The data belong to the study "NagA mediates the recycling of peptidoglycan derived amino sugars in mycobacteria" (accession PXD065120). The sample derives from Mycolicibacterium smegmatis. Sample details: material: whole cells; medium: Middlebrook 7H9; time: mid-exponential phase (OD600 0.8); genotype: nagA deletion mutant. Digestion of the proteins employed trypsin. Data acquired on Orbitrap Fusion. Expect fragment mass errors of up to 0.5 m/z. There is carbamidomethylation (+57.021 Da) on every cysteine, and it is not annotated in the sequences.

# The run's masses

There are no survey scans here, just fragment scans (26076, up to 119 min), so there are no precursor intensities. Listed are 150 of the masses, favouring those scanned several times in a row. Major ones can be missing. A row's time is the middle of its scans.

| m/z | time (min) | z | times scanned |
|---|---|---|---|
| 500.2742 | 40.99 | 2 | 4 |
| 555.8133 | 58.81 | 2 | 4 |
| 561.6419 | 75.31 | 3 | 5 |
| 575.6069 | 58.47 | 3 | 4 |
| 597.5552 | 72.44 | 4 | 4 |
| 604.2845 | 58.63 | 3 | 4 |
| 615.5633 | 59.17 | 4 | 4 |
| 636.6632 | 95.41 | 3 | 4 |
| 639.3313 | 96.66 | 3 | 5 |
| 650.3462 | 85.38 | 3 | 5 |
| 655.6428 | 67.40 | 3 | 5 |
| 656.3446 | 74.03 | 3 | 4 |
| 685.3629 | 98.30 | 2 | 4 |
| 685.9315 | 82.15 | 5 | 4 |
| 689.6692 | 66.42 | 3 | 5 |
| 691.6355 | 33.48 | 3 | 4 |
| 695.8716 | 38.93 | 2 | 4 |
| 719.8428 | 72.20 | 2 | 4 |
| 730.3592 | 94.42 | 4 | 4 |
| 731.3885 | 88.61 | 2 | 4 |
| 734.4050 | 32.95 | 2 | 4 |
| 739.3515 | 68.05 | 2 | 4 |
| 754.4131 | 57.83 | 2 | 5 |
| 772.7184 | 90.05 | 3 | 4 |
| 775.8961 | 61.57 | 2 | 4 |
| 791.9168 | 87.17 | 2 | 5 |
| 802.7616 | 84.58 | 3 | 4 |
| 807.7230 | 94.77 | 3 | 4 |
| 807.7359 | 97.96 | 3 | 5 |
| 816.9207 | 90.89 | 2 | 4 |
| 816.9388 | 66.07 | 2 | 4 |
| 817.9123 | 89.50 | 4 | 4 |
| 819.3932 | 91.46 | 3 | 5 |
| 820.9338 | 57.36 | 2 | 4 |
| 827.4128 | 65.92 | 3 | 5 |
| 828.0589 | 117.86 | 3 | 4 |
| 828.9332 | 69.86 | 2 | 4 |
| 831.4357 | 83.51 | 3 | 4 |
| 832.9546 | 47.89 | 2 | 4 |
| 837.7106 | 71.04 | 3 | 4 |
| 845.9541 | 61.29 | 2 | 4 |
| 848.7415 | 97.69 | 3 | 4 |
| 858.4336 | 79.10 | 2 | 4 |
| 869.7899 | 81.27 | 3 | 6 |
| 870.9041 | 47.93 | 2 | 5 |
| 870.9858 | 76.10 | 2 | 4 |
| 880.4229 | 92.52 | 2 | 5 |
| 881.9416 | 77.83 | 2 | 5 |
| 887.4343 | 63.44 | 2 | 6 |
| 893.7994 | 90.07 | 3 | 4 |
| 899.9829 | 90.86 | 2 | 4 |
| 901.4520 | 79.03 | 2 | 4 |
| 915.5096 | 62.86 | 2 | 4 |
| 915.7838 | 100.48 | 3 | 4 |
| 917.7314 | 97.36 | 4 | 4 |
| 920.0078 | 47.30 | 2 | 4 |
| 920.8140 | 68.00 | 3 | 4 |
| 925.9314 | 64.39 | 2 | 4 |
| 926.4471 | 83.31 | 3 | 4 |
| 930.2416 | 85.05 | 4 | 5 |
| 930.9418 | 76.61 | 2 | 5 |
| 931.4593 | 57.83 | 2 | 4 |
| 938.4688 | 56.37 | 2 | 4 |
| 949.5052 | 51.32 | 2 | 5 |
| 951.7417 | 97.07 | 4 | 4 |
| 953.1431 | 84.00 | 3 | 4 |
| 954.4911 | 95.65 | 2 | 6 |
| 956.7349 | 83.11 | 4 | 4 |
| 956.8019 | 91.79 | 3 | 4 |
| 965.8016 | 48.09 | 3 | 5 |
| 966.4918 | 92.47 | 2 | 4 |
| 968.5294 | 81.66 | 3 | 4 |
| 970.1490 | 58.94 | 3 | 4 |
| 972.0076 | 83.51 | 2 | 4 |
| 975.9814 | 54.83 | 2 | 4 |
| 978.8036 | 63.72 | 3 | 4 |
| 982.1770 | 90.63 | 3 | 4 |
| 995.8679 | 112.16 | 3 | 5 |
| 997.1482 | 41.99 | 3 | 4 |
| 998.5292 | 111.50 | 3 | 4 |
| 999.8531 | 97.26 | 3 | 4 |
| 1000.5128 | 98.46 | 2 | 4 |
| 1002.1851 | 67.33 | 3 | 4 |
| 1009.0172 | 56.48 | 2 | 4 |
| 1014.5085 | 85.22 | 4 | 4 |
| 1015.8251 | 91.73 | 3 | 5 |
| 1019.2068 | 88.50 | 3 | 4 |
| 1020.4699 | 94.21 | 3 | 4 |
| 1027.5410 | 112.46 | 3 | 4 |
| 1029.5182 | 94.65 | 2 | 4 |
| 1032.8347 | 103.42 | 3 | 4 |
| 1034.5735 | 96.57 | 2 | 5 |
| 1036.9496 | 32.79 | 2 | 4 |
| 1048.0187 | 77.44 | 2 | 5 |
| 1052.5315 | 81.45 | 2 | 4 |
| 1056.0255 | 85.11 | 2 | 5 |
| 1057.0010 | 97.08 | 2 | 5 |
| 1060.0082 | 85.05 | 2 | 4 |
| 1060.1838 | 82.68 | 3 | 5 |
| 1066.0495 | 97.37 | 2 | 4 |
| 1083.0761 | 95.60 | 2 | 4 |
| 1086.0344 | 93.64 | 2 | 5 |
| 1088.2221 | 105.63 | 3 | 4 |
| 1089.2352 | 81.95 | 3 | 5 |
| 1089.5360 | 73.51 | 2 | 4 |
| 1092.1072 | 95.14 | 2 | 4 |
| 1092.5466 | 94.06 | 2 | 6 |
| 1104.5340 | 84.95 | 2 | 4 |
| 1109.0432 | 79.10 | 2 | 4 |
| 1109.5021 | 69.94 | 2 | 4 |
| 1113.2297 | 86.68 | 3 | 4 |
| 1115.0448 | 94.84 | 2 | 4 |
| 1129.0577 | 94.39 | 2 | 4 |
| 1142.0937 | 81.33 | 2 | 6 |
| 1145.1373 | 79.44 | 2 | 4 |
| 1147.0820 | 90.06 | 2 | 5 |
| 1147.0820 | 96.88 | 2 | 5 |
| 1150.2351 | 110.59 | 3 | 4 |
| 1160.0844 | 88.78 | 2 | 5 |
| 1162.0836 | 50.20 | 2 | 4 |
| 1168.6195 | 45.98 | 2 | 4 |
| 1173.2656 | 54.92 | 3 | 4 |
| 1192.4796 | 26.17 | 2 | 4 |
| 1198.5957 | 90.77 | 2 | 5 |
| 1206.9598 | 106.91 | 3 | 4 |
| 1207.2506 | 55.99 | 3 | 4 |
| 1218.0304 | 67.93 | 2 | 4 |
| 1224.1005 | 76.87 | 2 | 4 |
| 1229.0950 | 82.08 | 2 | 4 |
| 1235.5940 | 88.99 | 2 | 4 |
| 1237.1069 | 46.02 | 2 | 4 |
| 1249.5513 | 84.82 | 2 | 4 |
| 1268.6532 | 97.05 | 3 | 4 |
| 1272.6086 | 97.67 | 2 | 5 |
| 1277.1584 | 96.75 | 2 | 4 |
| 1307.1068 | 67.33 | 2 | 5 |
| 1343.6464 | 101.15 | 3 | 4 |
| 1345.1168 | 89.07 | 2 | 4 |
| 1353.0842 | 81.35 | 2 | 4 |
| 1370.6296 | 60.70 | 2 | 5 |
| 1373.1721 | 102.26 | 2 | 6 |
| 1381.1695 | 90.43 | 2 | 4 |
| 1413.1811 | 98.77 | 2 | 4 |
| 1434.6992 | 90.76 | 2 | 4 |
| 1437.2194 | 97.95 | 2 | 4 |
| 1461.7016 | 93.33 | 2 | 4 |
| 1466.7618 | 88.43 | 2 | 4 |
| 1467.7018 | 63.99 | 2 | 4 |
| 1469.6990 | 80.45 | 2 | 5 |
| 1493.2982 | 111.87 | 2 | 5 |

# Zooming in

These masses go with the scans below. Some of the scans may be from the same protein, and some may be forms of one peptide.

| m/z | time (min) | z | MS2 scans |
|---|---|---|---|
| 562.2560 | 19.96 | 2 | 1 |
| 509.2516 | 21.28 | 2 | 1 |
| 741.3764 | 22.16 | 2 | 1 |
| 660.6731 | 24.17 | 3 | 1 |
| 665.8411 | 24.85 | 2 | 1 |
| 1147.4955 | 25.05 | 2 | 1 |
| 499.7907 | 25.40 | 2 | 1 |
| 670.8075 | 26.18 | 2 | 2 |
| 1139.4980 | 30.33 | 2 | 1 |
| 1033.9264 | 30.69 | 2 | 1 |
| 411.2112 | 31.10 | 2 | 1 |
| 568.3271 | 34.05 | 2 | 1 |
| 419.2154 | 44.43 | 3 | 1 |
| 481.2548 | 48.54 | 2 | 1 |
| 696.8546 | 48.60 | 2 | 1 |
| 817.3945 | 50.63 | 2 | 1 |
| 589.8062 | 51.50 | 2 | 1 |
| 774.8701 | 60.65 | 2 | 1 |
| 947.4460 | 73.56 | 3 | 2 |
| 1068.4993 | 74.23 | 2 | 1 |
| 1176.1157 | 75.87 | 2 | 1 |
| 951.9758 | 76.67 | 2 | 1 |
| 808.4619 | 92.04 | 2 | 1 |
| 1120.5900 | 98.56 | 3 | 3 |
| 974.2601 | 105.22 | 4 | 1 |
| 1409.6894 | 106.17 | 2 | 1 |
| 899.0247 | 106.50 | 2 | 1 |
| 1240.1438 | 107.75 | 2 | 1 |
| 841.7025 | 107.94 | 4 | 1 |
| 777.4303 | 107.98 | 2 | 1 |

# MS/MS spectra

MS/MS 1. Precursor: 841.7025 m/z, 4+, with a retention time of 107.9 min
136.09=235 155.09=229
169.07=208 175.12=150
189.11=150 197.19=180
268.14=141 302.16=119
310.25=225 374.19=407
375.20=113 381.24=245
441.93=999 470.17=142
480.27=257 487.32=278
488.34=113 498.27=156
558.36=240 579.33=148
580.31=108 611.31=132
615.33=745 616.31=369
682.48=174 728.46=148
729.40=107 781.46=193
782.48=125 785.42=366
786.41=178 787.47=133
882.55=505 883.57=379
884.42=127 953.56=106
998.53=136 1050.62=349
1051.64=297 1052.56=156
Ions assigned: 175.12 = y(1), 374.19 = y(4), 487.32 = y(5), 558.36 = y(6), 615.33 = y(7), 728.46 = y(8), 785.42 = y(9), 882.55 = y(10), 441.93 = y(10)^2+, 953.56 = y(11), 1050.62 = y(12), 189.11 = b(2), 302.16 = b(3), 498.27 = b(5), 682.48 = b(7), 781.46 = b(8), 381.24 = b(4)-H2O, 480.27 = b(5)-H2O, 611.31 = b(6) or y(20)^3+, 136.09 = imm. Y, 375.20 = y(4) isotope, 488.34 = y(5) isotope, 616.31 = y(7) isotope, 782.48 = b(8) isotope, 786.41 = y(9) isotope
Suggested sequence: MGLPVLAVVGYAQSFADGVHTSIPAPGLGALGAAR - 90%

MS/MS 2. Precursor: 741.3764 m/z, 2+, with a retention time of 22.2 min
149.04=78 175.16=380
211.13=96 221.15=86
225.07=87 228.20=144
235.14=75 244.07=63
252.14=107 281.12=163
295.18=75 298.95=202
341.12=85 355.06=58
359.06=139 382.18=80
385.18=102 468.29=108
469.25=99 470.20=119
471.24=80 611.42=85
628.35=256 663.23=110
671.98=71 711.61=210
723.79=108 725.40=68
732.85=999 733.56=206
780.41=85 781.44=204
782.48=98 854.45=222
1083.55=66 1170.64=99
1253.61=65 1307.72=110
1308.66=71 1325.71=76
Ions assigned: 175.16 = y(1), 470.20 = y(4), 725.40 = y(7), 854.45 = y(8), 1325.71 = y(12), 663.23 = y(12)^2+, 385.18 = b(3), 628.35 = b(5), 1083.55 = b(10), 1170.64 = b(11), 1307.72 = b(12), 295.18 = y(2)-NH3, 382.18 = y(3)-NH3, 611.42 = b(5)-NH3, 228.20 = a(2)
Suggested sequence: RVEQDELAAASHR - 99%

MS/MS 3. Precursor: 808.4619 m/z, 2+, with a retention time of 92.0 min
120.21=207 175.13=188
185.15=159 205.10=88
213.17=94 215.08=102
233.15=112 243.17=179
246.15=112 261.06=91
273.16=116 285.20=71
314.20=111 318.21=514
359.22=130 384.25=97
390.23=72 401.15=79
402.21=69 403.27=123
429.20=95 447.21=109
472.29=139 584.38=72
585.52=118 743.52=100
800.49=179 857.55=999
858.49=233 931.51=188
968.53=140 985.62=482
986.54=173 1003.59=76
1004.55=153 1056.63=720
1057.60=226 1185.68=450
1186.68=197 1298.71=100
Ions assigned: 175.13 = y(1), 246.15 = y(2), 359.22 = y(3), 472.29 = y(4), 585.52 = y(5), 743.52 = y(7), 800.49 = y(8), 401.15 = y(8)^2+, 857.55 = y(9), 429.20 = y(9)^2+, 985.62 = y(10), 1056.63 = y(11), 1185.68 = y(12), 1298.71 = y(13), 318.21 = b(3), 968.53 = y(10)-NH3, 584.38 = y(12)-H2O^2+, 403.27 = a(4), 1003.59 = a(11), 120.21 = imm. F, 858.49 = y(9) isotope, 986.54 = y(10) isotope, 1057.60 = y(11) isotope, 1186.68 = y(12) isotope
Suggested sequence: LGFLEAQGGGTILLAR - 99%

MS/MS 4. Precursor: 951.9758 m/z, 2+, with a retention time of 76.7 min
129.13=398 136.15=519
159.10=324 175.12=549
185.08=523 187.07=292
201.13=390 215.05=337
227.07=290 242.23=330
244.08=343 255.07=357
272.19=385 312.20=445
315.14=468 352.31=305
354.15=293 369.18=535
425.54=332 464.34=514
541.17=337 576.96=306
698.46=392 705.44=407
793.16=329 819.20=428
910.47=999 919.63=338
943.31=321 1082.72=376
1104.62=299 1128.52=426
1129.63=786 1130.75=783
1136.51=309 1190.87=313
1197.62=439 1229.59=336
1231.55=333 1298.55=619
Ions assigned: 175.12 = y(1), 272.19 = y(2), 369.18 = y(3), 698.46 = y(6), 910.47 = y(8), 1082.72 = y(10), 1197.62 = y(11), 1298.55 = y(12), 943.31 = p-H2O^2+
Suggested sequence: YGITGITDATPDLSEPPR - 90%

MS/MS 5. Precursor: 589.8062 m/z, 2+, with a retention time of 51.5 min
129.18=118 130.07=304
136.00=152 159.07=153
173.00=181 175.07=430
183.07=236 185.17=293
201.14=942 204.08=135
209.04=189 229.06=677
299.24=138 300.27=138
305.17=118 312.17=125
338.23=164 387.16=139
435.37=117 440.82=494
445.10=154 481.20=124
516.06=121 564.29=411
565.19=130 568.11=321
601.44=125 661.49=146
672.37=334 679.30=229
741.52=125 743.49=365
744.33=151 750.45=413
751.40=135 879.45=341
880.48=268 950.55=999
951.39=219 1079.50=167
Ions assigned: 175.07 = y(1), 338.23 = y(2), 564.29 = y(4), 679.30 = y(5), 750.45 = y(6), 879.45 = y(7), 950.55 = y(8), 1079.50 = y(9), 229.06 = b(2), 201.14 = a(2), 136.00 = imm. Y, 565.19 = y(4) isotope, 751.40 = y(6) isotope, 951.39 = y(8) isotope
Suggested sequence: VEAEADLLYR - 99%

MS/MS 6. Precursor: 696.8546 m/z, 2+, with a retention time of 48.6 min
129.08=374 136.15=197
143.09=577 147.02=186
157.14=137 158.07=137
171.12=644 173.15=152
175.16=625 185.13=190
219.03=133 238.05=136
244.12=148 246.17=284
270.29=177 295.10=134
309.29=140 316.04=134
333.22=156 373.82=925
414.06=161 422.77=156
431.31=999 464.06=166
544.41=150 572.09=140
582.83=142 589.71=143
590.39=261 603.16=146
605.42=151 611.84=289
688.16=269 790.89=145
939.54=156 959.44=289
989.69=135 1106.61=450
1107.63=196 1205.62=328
Ions assigned: 175.16 = y(1), 246.17 = y(2), 333.22 = y(3), 590.39 = y(5), 373.82 = y(6)^2+, 431.31 = y(7)^2+, 611.84 = y(10)^2+, 171.12 = b(2), 270.29 = b(3), 157.14 = y(1)-H2O, 158.07 = y(1)-NH3, 959.44 = y(8)-NH3, 1205.62 = y(10)-NH3, 143.09 = a(2), 688.16 = p-H2O^2+
Suggested sequence: AVVFDDRWASAR - 99%

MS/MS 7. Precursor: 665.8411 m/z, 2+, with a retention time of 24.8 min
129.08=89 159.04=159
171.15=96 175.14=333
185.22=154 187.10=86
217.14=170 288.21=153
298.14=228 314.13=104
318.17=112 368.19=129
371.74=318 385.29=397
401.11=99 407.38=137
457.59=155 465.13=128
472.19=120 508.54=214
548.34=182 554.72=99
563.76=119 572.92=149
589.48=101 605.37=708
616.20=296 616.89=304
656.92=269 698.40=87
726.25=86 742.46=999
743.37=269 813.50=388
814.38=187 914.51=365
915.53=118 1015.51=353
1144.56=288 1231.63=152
Ions assigned: 175.14 = y(1), 385.29 = y(3), 548.34 = y(4), 605.37 = y(5), 742.46 = y(6), 371.74 = y(6)^2+, 813.50 = y(7), 407.38 = y(7)^2+, 914.51 = y(8), 1015.51 = y(9), 508.54 = y(9)^2+, 1144.56 = y(10), 572.92 = y(10)^2+, 1231.63 = y(11), 187.10 = b(2), 726.25 = b(7), 368.19 = y(3)-NH3, 563.76 = y(10)-H2O^2+, 298.14 = b(3)-H2O, 159.04 = a(2), 698.40 = a(7), 288.21 = y(2) or a(3), 656.92 = p-H2O^2+, 743.37 = y(6) isotope, 814.38 = y(7) isotope, 915.53 = y(8) isotope
Suggested sequence: VSETTAHGYPIR - 99%

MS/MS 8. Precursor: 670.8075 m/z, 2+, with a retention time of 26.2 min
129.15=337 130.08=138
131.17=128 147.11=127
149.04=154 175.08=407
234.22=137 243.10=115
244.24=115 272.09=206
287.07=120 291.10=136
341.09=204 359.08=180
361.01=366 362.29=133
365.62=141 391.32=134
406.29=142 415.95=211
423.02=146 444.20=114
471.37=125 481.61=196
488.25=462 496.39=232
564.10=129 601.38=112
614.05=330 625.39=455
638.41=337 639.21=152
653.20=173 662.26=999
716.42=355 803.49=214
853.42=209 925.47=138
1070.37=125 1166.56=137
Ions assigned: 175.08 = y(1), 625.39 = y(5), 853.42 = y(7), 272.09 = b(2), 488.25 = b(4), 601.38 = b(5), 716.42 = b(6), 803.49 = b(7), 1166.56 = b(10), 287.07 = y(2)-NH3, 471.37 = b(4)-NH3, 129.15 = a(1), 662.26 = p-H2O^2+
Suggested sequence: RDTDIDSYAER - 99%

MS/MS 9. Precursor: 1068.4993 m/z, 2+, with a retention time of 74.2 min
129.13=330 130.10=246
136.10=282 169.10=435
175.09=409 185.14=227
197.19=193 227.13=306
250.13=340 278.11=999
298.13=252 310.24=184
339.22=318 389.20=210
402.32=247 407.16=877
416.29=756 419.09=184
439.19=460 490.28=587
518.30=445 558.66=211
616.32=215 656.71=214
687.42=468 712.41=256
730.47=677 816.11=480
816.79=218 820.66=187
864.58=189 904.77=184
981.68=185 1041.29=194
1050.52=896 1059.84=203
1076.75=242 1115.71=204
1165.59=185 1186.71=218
Ions assigned: 175.09 = y(1), 416.29 = y(4), 616.32 = y(6), 687.42 = y(7), 1115.71 = y(11), 1186.71 = y(12), 816.11 = y(16)^2+, 278.11 = b(2), 407.16 = b(3), 389.20 = b(3)-H2O, 250.13 = a(2), 1059.84 = p-H2O^2+, 136.10 = imm. Y
Suggested sequence: NYEVPEAM[Oxidation]AAEVEASLPGSR - 90%

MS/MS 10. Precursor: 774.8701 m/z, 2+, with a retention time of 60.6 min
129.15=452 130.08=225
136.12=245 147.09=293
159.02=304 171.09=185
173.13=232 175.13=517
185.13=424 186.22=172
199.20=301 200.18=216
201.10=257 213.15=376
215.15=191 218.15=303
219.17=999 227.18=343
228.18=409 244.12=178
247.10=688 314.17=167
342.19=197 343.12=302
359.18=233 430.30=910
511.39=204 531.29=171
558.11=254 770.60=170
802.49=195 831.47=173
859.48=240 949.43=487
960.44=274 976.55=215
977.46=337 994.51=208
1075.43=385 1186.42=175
Ions assigned: 147.09 = y(1), 218.15 = y(2), 802.49 = y(7), 859.48 = y(8), 960.44 = y(9), 1075.43 = y(10), 247.10 = b(2), 129.15 = y(1)-H2O, 201.10 = y(2)-NH3, 1186.42 = y(11)-NH3, 219.17 = a(2), 430.30 = y(4) or y(8)^2+, 159.02 = imm. W
Suggested sequence: FVVQDTGGWEPDAK - 99%

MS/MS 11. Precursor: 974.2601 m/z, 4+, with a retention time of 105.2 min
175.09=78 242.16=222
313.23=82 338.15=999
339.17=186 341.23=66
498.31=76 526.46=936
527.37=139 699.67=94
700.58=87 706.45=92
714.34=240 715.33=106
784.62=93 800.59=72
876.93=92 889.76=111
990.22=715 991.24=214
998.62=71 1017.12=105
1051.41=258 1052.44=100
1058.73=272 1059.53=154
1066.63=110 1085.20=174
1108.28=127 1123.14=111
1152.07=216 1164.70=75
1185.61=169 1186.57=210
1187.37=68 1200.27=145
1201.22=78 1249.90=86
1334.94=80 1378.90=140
Ions assigned: 175.09 = y(1), 338.15 = y(2), 1051.41 = y(8), 526.46 = y(8)^2+, 876.93 = y(15)^2+, 990.22 = y(17)^2+, 1058.73 = y(18)^2+, 1108.28 = y(19)^2+, 1164.70 = y(20)^2+, 1200.27 = y(21)^2+, 800.59 = y(21)^3+, 1249.90 = y(22)^2+, 1334.94 = y(24)^2+, 1017.12 = y(28)^3+, 1085.20 = y(30)^3+, 1185.61 = y(33)^3+, 242.16 = b(3), 341.23 = b(4), 1186.57 = b(35)^3+, 313.23 = a(4), 1052.44 = y(8) isotope
Suggested sequence: AGLVTSLGFGHVSGLVALVHPEAFIAALDPSEREDYR - 99%

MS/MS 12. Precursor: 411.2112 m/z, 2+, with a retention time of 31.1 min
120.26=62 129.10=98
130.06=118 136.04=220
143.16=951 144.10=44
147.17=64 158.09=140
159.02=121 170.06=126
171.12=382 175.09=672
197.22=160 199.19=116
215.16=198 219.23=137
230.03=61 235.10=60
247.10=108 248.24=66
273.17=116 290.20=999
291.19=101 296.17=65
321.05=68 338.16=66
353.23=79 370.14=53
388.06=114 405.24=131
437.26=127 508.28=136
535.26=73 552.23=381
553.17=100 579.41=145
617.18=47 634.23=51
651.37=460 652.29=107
Ions assigned: 175.09 = y(1), 290.20 = y(2), 405.24 = y(3), 552.23 = y(4), 651.37 = y(5), 171.12 = b(2), 158.09 = y(1)-NH3, 273.17 = y(2)-NH3, 535.26 = y(4)-NH3, 634.23 = y(5)-NH3, 143.16 = a(2), 553.17 = y(4) isotope, 652.29 = y(5) isotope
Suggested sequence: AVVFDDR - 99%

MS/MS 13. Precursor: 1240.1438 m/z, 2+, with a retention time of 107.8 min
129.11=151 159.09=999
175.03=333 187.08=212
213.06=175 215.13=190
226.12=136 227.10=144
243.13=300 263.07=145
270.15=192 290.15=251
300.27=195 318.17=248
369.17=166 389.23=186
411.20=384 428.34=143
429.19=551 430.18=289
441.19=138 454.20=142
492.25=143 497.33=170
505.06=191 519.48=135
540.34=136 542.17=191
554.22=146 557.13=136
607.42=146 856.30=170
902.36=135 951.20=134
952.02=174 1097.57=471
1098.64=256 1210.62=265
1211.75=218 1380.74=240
Ions assigned: 175.03 = y(1), 607.42 = y(5), 1097.57 = y(10), 1210.62 = y(11), 1380.74 = y(13), 243.13 = b(2), 429.19 = b(3), 856.30 = b(7), 270.15 = y(2)-H2O, 226.12 = b(2)-NH3, 411.20 = b(3)-H2O, 542.17 = b(4)-H2O, 215.13 = a(2), 159.09 = imm. W, 1098.64 = y(10) isotope, 1211.75 = y(11) isotope
Suggested sequence: EIWMQPAGSVGLIGFATNATFLR - 90%

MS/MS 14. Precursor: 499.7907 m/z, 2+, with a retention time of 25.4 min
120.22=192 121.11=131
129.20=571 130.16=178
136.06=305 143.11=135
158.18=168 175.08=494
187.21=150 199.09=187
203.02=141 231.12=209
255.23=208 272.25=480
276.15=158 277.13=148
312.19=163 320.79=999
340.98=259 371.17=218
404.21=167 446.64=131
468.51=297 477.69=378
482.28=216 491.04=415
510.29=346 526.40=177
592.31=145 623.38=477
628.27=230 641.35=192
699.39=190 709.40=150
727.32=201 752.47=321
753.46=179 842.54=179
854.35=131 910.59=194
Ions assigned: 175.08 = y(1), 272.25 = y(2), 371.17 = y(3), 320.79 = y(5)^2+, 129.20 = b(2), 628.27 = b(6), 727.32 = b(7), 510.29 = y(4)-NH3, 623.38 = y(5)-NH3, 709.40 = b(7)-H2O, 699.39 = a(7), 491.04 = p-H2O^2+
Suggested sequence: AGTEIRVPR - 99%

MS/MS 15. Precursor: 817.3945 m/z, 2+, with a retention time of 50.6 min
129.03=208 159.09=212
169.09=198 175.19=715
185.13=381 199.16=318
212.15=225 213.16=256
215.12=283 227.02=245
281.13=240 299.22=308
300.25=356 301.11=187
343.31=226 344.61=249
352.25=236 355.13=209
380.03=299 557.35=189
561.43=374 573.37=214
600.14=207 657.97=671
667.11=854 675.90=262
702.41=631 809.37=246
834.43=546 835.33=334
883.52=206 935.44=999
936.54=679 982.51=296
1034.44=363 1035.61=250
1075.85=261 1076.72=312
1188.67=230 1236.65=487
Ions assigned: 175.19 = y(1), 834.43 = y(7), 935.44 = y(8), 1034.44 = y(9), 667.11 = y(13)^2+, 215.12 = b(2), 600.14 = b(7), 561.43 = y(4) or y(10)^2+, 809.37 = p-NH3^2+, 159.09 = imm. W, 835.33 = y(7) isotope, 936.54 = y(8) isotope, 1035.61 = y(9) isotope
Suggested sequence: VDSPGGSVTGSETVWR - 90%

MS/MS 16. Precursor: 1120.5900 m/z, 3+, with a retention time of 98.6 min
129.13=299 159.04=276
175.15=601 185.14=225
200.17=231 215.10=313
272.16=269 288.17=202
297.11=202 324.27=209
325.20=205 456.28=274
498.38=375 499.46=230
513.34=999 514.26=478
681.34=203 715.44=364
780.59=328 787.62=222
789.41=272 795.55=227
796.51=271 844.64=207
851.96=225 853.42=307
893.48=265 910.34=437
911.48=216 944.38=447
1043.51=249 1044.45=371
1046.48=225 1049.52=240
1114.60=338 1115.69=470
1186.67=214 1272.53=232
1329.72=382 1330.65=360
Ions assigned: 175.15 = y(1), 288.17 = y(2), 456.28 = y(4), 513.34 = y(5), 715.44 = y(7), 944.38 = y(9), 1043.51 = y(10), 1114.60 = y(11), 1272.53 = y(13), 1329.72 = y(14), 789.41 = b(17)^2+, 910.34 = b(19)^2+, 1044.45 = b(22)^2+, 681.34 = b(7)-NH3, 185.14 = a(2), 1330.65 = y(14) isotope
Suggested sequence: VLNNSLGVVHGGISASALELVGSAAVNDSDGPALR - 90%

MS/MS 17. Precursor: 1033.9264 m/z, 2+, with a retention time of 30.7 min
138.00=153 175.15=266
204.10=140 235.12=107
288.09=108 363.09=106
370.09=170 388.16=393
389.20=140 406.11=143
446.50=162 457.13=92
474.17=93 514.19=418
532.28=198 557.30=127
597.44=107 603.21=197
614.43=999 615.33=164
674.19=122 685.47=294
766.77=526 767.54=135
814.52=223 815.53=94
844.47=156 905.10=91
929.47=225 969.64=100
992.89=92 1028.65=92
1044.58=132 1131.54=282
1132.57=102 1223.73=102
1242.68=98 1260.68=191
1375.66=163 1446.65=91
Ions assigned: 175.15 = y(1), 446.50 = y(4), 614.43 = y(6), 685.47 = y(7), 814.52 = y(8), 929.47 = y(9), 1044.58 = y(10), 1131.54 = y(11), 1260.68 = y(12), 1375.66 = y(13), 1446.65 = y(14), 905.10 = y(18)^2+, 969.64 = y(19)^2+, 406.11 = b(3), 597.44 = y(6)-NH3, 557.30 = y(11)-H2O^2+, 1242.68 = y(12)-H2O, 388.16 = b(3)-H2O, 532.28 = b(5)-H2O, 603.21 = b(6)-H2O, 674.19 = b(7)-H2O, 389.20 = b(3)-H2O isotope, 615.33 = y(6) isotope, 815.53 = y(8) isotope, 1132.57 = y(11) isotope
Suggested sequence: EEM[Oxidation]SGAADESDDEAPAGTIR - 99%

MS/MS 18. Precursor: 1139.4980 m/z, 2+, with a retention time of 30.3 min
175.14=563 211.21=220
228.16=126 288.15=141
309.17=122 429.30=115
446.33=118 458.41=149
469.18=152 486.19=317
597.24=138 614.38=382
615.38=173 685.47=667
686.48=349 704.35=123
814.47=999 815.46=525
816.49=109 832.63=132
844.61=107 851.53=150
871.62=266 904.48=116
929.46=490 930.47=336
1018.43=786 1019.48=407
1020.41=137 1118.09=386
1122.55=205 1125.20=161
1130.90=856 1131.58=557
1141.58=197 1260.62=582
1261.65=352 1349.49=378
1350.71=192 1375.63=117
Compared with scan 17, this peptide measures about 211.14 Da heavier. Recurring here: that scan's y(4), y(6), y(7), y(8), y(9), y(11), y(12) and y(13).
Ions assigned: 175.14 = y(1), 288.15 = y(2), 446.33 = y(4), 614.38 = y(6), 685.47 = y(7), 814.47 = y(8), 929.46 = y(9), 1131.58 = y(11), 1260.62 = y(12), 1375.63 = y(13), 228.16 = b(2), 486.19 = b(4), 704.35 = b(6), 1018.43 = b(10), 1349.49 = b(13), 429.30 = y(4)-NH3, 211.21 = b(2)-NH3, 469.18 = b(4)-NH3, 1130.90 = p-H2O^2+, 615.38 = y(6) isotope, 686.48 = y(7) isotope, 815.46 = y(8) isotope, 930.47 = y(9) isotope, 1019.48 = b(10) isotope, 1261.65 = y(12) isotope
Suggested sequence: AREEMSGAADESDDEAPAGTIR - 99%

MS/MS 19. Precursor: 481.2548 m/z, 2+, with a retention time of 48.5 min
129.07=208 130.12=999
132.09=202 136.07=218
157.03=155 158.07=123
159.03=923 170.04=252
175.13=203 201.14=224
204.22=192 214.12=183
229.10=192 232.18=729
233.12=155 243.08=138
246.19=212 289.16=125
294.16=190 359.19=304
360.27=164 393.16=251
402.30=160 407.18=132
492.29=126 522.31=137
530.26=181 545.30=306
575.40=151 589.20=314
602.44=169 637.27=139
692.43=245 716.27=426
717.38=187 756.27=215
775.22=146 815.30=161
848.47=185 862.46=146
Ions assigned: 289.16 = y(3), 402.30 = y(4), 602.44 = y(6), 848.47 = y(8), 229.10 = b(2), 815.30 = b(8), 129.07 = y(1)-H2O, 130.12 = y(1)-NH3, 201.14 = a(2) or y(2)-NH3
Suggested sequence: IDMAELAAK - 99%

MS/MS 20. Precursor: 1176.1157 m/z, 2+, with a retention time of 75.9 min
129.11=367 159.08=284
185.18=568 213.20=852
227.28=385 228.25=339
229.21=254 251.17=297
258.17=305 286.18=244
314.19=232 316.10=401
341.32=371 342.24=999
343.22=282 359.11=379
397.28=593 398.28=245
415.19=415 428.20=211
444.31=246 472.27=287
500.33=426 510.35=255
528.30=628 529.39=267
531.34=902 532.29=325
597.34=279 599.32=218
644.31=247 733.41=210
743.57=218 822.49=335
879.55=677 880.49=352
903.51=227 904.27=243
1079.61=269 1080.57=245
Ions assigned: 397.28 = y(3), 510.35 = y(4), 597.34 = y(5), 822.49 = y(7), 879.55 = y(8), 1079.61 = y(10), 213.20 = b(2), 342.24 = b(3), 528.30 = b(4), 129.11 = y(1)-H2O, 903.51 = y(17)-H2O^2+, 185.18 = a(2), 314.19 = a(3), 500.33 = a(4), 599.32 = a(5), 159.08 = imm. W, 529.39 = b(4) isotope, 880.49 = y(8) isotope
Suggested sequence: LVEWVGTEQTESLGPQSIHLK - 90%

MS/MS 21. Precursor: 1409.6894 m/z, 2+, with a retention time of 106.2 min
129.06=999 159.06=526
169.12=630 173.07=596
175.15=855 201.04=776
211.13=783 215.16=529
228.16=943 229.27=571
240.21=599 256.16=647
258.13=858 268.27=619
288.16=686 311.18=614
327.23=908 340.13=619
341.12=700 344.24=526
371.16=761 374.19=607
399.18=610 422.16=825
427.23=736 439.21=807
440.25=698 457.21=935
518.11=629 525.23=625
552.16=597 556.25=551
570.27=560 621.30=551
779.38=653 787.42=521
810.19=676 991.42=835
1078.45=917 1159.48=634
Ions assigned: 175.15 = y(1), 779.38 = y(7), 991.42 = y(9), 1078.45 = y(10), 201.04 = b(2), 258.13 = b(3), 457.21 = b(5), 570.27 = b(6), 311.18 = b(4)-H2O, 439.21 = b(5)-H2O, 173.07 = a(2), 159.06 = imm. W
Suggested sequence: TVGAQIPTGFDPTVWGISPDMASSIDR - 90%

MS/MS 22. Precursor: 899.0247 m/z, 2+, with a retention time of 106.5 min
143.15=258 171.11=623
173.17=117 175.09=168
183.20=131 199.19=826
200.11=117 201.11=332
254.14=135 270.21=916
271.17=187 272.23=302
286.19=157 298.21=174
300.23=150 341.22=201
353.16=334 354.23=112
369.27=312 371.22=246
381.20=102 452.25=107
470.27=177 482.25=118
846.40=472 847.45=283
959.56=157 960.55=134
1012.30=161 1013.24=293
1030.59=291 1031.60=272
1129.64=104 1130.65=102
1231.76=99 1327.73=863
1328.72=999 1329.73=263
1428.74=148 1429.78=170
Ions assigned: 175.09 = y(1), 846.40 = y(7), 959.56 = y(8), 1030.59 = y(9), 1129.64 = y(10), 1327.73 = y(12), 1428.74 = y(13), 199.19 = b(2), 270.21 = b(3), 369.27 = b(4), 470.27 = b(5), 452.25 = b(5)-H2O, 171.11 = a(2), 341.22 = a(4), 847.45 = y(7) isotope
Suggested sequence: VVAVTPTVALPLFAGWR - 99%

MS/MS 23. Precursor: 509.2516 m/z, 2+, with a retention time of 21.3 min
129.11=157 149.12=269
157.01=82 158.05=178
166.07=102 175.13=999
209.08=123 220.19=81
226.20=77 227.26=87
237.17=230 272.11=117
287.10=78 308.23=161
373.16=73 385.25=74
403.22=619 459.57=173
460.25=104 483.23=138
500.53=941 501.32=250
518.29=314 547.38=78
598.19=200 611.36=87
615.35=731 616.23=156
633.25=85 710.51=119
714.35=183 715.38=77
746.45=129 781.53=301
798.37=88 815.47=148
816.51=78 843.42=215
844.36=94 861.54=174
Ions assigned: 175.13 = y(1), 403.22 = y(3), 518.29 = y(4), 633.25 = y(5), 746.45 = y(6), 861.54 = y(7), 272.11 = b(2), 615.35 = b(5), 714.35 = b(6), 843.42 = b(7), 158.05 = y(1)-NH3, 287.10 = y(2)-NH3, 483.23 = b(4)-NH3, 598.19 = b(5)-NH3, 129.11 = a(1), 308.23 = b(5)^2+ or y(5)-H2O^2+, 500.53 = p-H2O^2+, 616.23 = b(5) isotope, 715.38 = b(6) isotope
Suggested sequence: RDIDDVER - 99%

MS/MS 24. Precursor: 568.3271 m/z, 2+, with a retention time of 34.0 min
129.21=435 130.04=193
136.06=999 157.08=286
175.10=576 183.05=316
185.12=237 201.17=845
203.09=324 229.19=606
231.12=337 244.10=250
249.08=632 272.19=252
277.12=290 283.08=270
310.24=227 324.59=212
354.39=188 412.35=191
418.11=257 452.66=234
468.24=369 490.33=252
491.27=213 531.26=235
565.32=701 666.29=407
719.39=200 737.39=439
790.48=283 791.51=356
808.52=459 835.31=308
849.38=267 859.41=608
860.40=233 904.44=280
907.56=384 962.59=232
Ions assigned: 175.10 = y(1), 468.24 = y(4), 565.32 = y(5), 283.08 = y(5)^2+, 666.29 = y(6), 737.39 = y(7), 808.52 = y(8), 907.56 = y(9), 229.19 = b(2), 157.08 = y(1)-H2O, 719.39 = y(7)-H2O, 790.48 = y(8)-H2O, 310.24 = b(3)-H2O, 201.17 = a(2)
Suggested sequence: EVVAATPPPVR - 99%

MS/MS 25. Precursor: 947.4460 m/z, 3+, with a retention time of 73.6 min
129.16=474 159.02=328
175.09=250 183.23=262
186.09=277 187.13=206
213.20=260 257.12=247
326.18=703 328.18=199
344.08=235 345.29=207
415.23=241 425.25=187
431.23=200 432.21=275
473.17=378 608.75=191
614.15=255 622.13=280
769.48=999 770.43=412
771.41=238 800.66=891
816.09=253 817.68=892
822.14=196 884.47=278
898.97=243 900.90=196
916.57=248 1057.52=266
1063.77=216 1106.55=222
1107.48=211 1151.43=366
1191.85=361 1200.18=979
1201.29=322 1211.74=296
Ions assigned: 175.09 = y(1), 431.23 = y(4), 769.48 = y(8), 884.47 = y(9), 1151.43 = y(22)^2+, 129.16 = b(2), 186.09 = b(3), 425.25 = b(6)-H2O, 415.23 = a(6), 770.43 = y(8) isotope
Suggested sequence: AGGVSAPPYDSFNLGDHVGDDPAAVAANR - 90%

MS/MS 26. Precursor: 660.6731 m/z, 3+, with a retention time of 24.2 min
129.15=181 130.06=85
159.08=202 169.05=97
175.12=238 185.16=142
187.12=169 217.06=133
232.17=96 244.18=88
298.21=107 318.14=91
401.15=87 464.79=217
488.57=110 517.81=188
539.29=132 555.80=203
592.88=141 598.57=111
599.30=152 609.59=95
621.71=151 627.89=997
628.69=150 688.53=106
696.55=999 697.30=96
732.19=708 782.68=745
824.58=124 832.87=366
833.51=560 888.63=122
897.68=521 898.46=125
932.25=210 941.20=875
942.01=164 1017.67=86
Against scan 7, this peptide measures about 649.33 Da heavier. The peaks in common include that scan's b(2) and y(1). Shifted by that mass, divided by the ion's charge: that scan's y(6)^2+ to 696.55 (y(11)^2+ here), y(7)^2+ to 732.19 (y(12)^2+ here), y(9)^2+ to 832.87 (y(14)^2+ here), y(10)^2+ to 897.68 (y(15)^2+ here).
Ions assigned: 175.12 = y(1), 539.29 = y(4), 824.58 = y(6), 517.81 = y(8)^2+, 599.30 = y(9)^2+, 696.55 = y(11)^2+, 732.19 = y(12)^2+, 488.57 = y(12)^3+, 782.68 = y(13)^2+, 832.87 = y(14)^2+, 555.80 = y(14)^3+, 897.68 = y(15)^2+, 941.20 = y(16)^2+, 187.12 = b(2), 888.63 = y(15)-H2O^2+, 169.05 = b(2)-H2O, 298.21 = b(3)-H2O, 159.08 = a(2), 464.79 = y(11)^3+ or b(9)-H2O^2+, 627.89 = y(10)^2+ or y(16)^3+
Suggested sequence: VSETTAHGYPIREHINR - 99%

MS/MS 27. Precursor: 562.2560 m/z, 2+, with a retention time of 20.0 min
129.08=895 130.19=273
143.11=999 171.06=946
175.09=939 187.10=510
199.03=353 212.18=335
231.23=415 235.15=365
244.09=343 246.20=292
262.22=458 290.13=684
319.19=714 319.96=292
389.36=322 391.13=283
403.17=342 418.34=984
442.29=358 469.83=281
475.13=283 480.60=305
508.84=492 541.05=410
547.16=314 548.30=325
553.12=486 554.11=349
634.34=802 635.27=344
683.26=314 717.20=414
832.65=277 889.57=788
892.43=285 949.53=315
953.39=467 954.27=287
Ions assigned: 175.09 = y(1), 262.22 = y(2), 319.19 = y(3), 418.34 = y(4), 547.16 = y(5), 634.34 = y(6), 391.13 = y(7)^2+, 953.39 = y(9), 171.06 = b(2), 949.53 = b(10), 143.11 = a(2), 553.12 = p-H2O^2+, 635.27 = y(6) isotope, 954.27 = y(9) isotope
Suggested sequence: VAGDM[Oxidation]SEVGSR - 99%

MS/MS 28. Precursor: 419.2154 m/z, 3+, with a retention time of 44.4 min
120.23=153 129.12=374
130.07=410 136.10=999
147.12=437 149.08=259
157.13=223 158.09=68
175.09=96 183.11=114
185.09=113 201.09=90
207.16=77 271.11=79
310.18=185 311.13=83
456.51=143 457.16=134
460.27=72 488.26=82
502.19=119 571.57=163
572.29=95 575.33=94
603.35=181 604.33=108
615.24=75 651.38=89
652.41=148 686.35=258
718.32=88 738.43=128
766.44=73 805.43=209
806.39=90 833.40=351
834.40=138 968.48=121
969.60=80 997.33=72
Ions assigned: 147.12 = y(1), 310.18 = y(2), 457.16 = y(3), 615.24 = b(5), 129.12 = y(1)-H2O, 130.07 = y(1)-NH3, 201.09 = a(2), 120.23 = imm. F, 136.10 = imm. Y
Suggested sequence: LDDDRLAFYK - 99%

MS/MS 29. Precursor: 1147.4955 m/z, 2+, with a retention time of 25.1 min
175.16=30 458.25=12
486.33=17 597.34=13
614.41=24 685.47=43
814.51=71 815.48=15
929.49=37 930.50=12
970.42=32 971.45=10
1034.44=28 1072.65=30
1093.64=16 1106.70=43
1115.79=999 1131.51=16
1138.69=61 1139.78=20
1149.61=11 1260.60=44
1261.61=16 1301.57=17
Relative to scan 18, the neutral mass is about 15.99 Da heavier. The peaks in common include scan 18's b(4), y(1), y(6), y(7), y(8), y(9) and y(12). Moved by the same mass: scan 18's b(10) to 1034.44.
Ions assigned: 175.16 = y(1), 614.41 = y(6), 685.47 = y(7), 814.51 = y(8), 929.49 = y(9), 1260.60 = y(12), 486.33 = b(4), 1034.44 = b(10), 597.34 = y(6)-NH3, 1138.69 = p-H2O^2+, 815.48 = y(8) isotope, 930.50 = y(9) isotope, 1261.61 = y(12) isotope
Suggested sequence: AREEM[Oxidation]SGAADESDDEAPAGTIR - 90%

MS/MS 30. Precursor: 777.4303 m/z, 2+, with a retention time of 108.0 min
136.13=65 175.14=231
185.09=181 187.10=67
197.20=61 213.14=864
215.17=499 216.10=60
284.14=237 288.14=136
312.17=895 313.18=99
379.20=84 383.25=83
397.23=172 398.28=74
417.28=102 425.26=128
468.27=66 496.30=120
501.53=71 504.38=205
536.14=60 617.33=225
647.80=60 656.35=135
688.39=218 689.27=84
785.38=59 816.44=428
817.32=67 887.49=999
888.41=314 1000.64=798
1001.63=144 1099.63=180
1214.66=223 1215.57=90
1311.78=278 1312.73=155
Ions assigned: 175.14 = y(1), 288.14 = y(2), 417.28 = y(3), 504.38 = y(4), 617.33 = y(5), 688.39 = y(6), 816.44 = y(7), 887.49 = y(8), 1000.64 = y(9), 1099.63 = y(10), 1214.66 = y(11), 1311.78 = y(12), 656.35 = y(12)^2+, 536.14 = b(5)-H2O, 215.17 = a(2), 312.17 = a(3), 689.27 = y(6) isotope, 817.32 = y(7) isotope, 888.41 = y(8) isotope, 1001.63 = y(9) isotope, 1215.57 = y(11) isotope, 1312.73 = y(12) isotope
Suggested sequence: EIPDVIAQALSELR - 99%

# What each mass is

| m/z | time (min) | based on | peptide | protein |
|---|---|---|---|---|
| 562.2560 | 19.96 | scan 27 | VAGDM[Oxidation]SEVGSR | Fatty acid synthase (I7GCU8) |
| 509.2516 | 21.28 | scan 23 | RDIDDVER | Type 1 encapsulin shell protein (A0R4H0) |
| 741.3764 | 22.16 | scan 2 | RVEQDELAAASHR | 3-ketoacyl-CoA thiolase (A0QPE8) |
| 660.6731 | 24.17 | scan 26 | VSETTAHGYPIREHINR | Type 1 encapsulin shell protein (A0R4H0) |
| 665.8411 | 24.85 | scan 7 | VSETTAHGYPIR | Type 1 encapsulin shell protein (A0R4H0) |
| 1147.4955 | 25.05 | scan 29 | AREEM[Oxidation]SGAADESDDEAPAGTIR | Fatty acid synthase (I7GCU8) |
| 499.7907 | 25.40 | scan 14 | AGTEIRVPR | Fatty acid synthase (I7GCU8) |
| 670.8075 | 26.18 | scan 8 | RDTDIDSYAER | Amidohydrolase 3 (A0QP40) |
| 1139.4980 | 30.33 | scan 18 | AREEMSGAADESDDEAPAGTIR | Fatty acid synthase (I7GCU8) |
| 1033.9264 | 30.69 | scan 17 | EEM[Oxidation]SGAADESDDEAPAGTIR | Fatty acid synthase (I7GCU8) |
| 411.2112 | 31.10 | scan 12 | AVVFDDR | Fatty acid synthase (I7GCU8) |
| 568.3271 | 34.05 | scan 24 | EVVAATPPPVR | engA |
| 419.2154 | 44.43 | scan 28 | LDDDRLAFYK | Fatty acid synthase (I7GCU8) |
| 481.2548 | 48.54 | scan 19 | IDMAELAAK | Fatty acid synthase (I7GCU8) |
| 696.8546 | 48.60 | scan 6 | AVVFDDRWASAR | Fatty acid synthase (I7GCU8) |
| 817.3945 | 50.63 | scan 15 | VDSPGGSVTGSETVWR | sppA |
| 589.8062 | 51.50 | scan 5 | VEAEADLLYR | sppA |
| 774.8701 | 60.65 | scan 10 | FVVQDTGGWEPDAK | engA |
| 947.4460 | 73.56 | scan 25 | AGGVSAPPYDSFNLGDHVGDDPAAVAANR | Purine nucleoside phosphorylase (A0R010) |
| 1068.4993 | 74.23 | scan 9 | NYEVPEAM[Oxidation]AAEVEASLPGSR | Purine nucleoside phosphorylase (A0R010) |
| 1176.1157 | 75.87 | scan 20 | LVEWVGTEQTESLGPQSIHLK | Fatty acid synthase (I7GCU8) |
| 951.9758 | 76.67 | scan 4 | YGITGITDATPDLSEPPR | Amidohydrolase 3 (A0QP40) |
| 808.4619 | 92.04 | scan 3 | LGFLEAQGGGTILLAR | Fatty acid synthase (I7GCU8) |
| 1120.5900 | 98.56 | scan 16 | VLNNSLGVVHGGISASALELVGSAAVNDSDGPALR | Thioesterase domain-containing protein (I7FUX3) |
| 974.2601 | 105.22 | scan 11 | AGLVTSLGFGHVSGLVALVHPEAFIAALDPSEREDYR | Fatty acid synthase (I7GCU8) |
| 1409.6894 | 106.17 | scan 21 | TVGAQIPTGFDPTVWGISPDMASSIDR | Fatty acid synthase (I7GCU8) |
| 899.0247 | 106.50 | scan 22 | VVAVTPTVALPLFAGWR | EvbL (A0R720) |
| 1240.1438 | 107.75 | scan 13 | EIWMQPAGSVGLIGFATNATFLR | sppA |
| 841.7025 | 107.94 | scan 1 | MGLPVLAVVGYAQSFADGVHTSIPAPGLGALGAAR | Fatty acid synthase (I7GCU8) |
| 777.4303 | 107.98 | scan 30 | EIPDVIAQALSELR | Type 1 encapsulin shell protein (A0R4H0) |

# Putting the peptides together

- Scans 1, 3, 6, 11, 12, 14, 17, 18, 19, 20, 21, 27, 28 and 29: 13 peptides of Fatty acid synthase (MSMEI_4637, I7GCU8). These scans cover residues 2053-2064, 2171-2180, 2209-2229, 2245-2255, 2403-2433, 2605-2613, 2620-2646, 2809-2824, 2831-2865 and 2991-3027 of its 3089 residues.
- Scans 4 and 8: 2 peptides of Amidohydrolase 3 (MSMEG_0263, A0QP40). These scans cover residues 165-175 and 179-196 of its 423 residues.
- Scans 5, 13 and 15: 3 peptides of Signal peptide peptidase SppA, 67K type (sppA, A0QSH0). These scans cover residues 134-156, 354-369 and 460-469 of its 594 residues.
- Scans 7, 23, 26 and 30: 4 peptides of Type 1 encapsulin shell protein (MSMEG_5830, A0R4H0). These scans cover residues 87-94, 148-161 and 181-197 of its 265 residues.
- Scans 9 and 25: 2 peptides of Purine nucleoside phosphorylase (MSMEG_4221, A0R010). These scans cover residues 13-41 and 154-173 of its 237 residues.
- Scans 10 and 24: 2 peptides of GTPase Der (engA, I7FF59). These scans cover residues 85-98 and 397-407 of its 471 residues.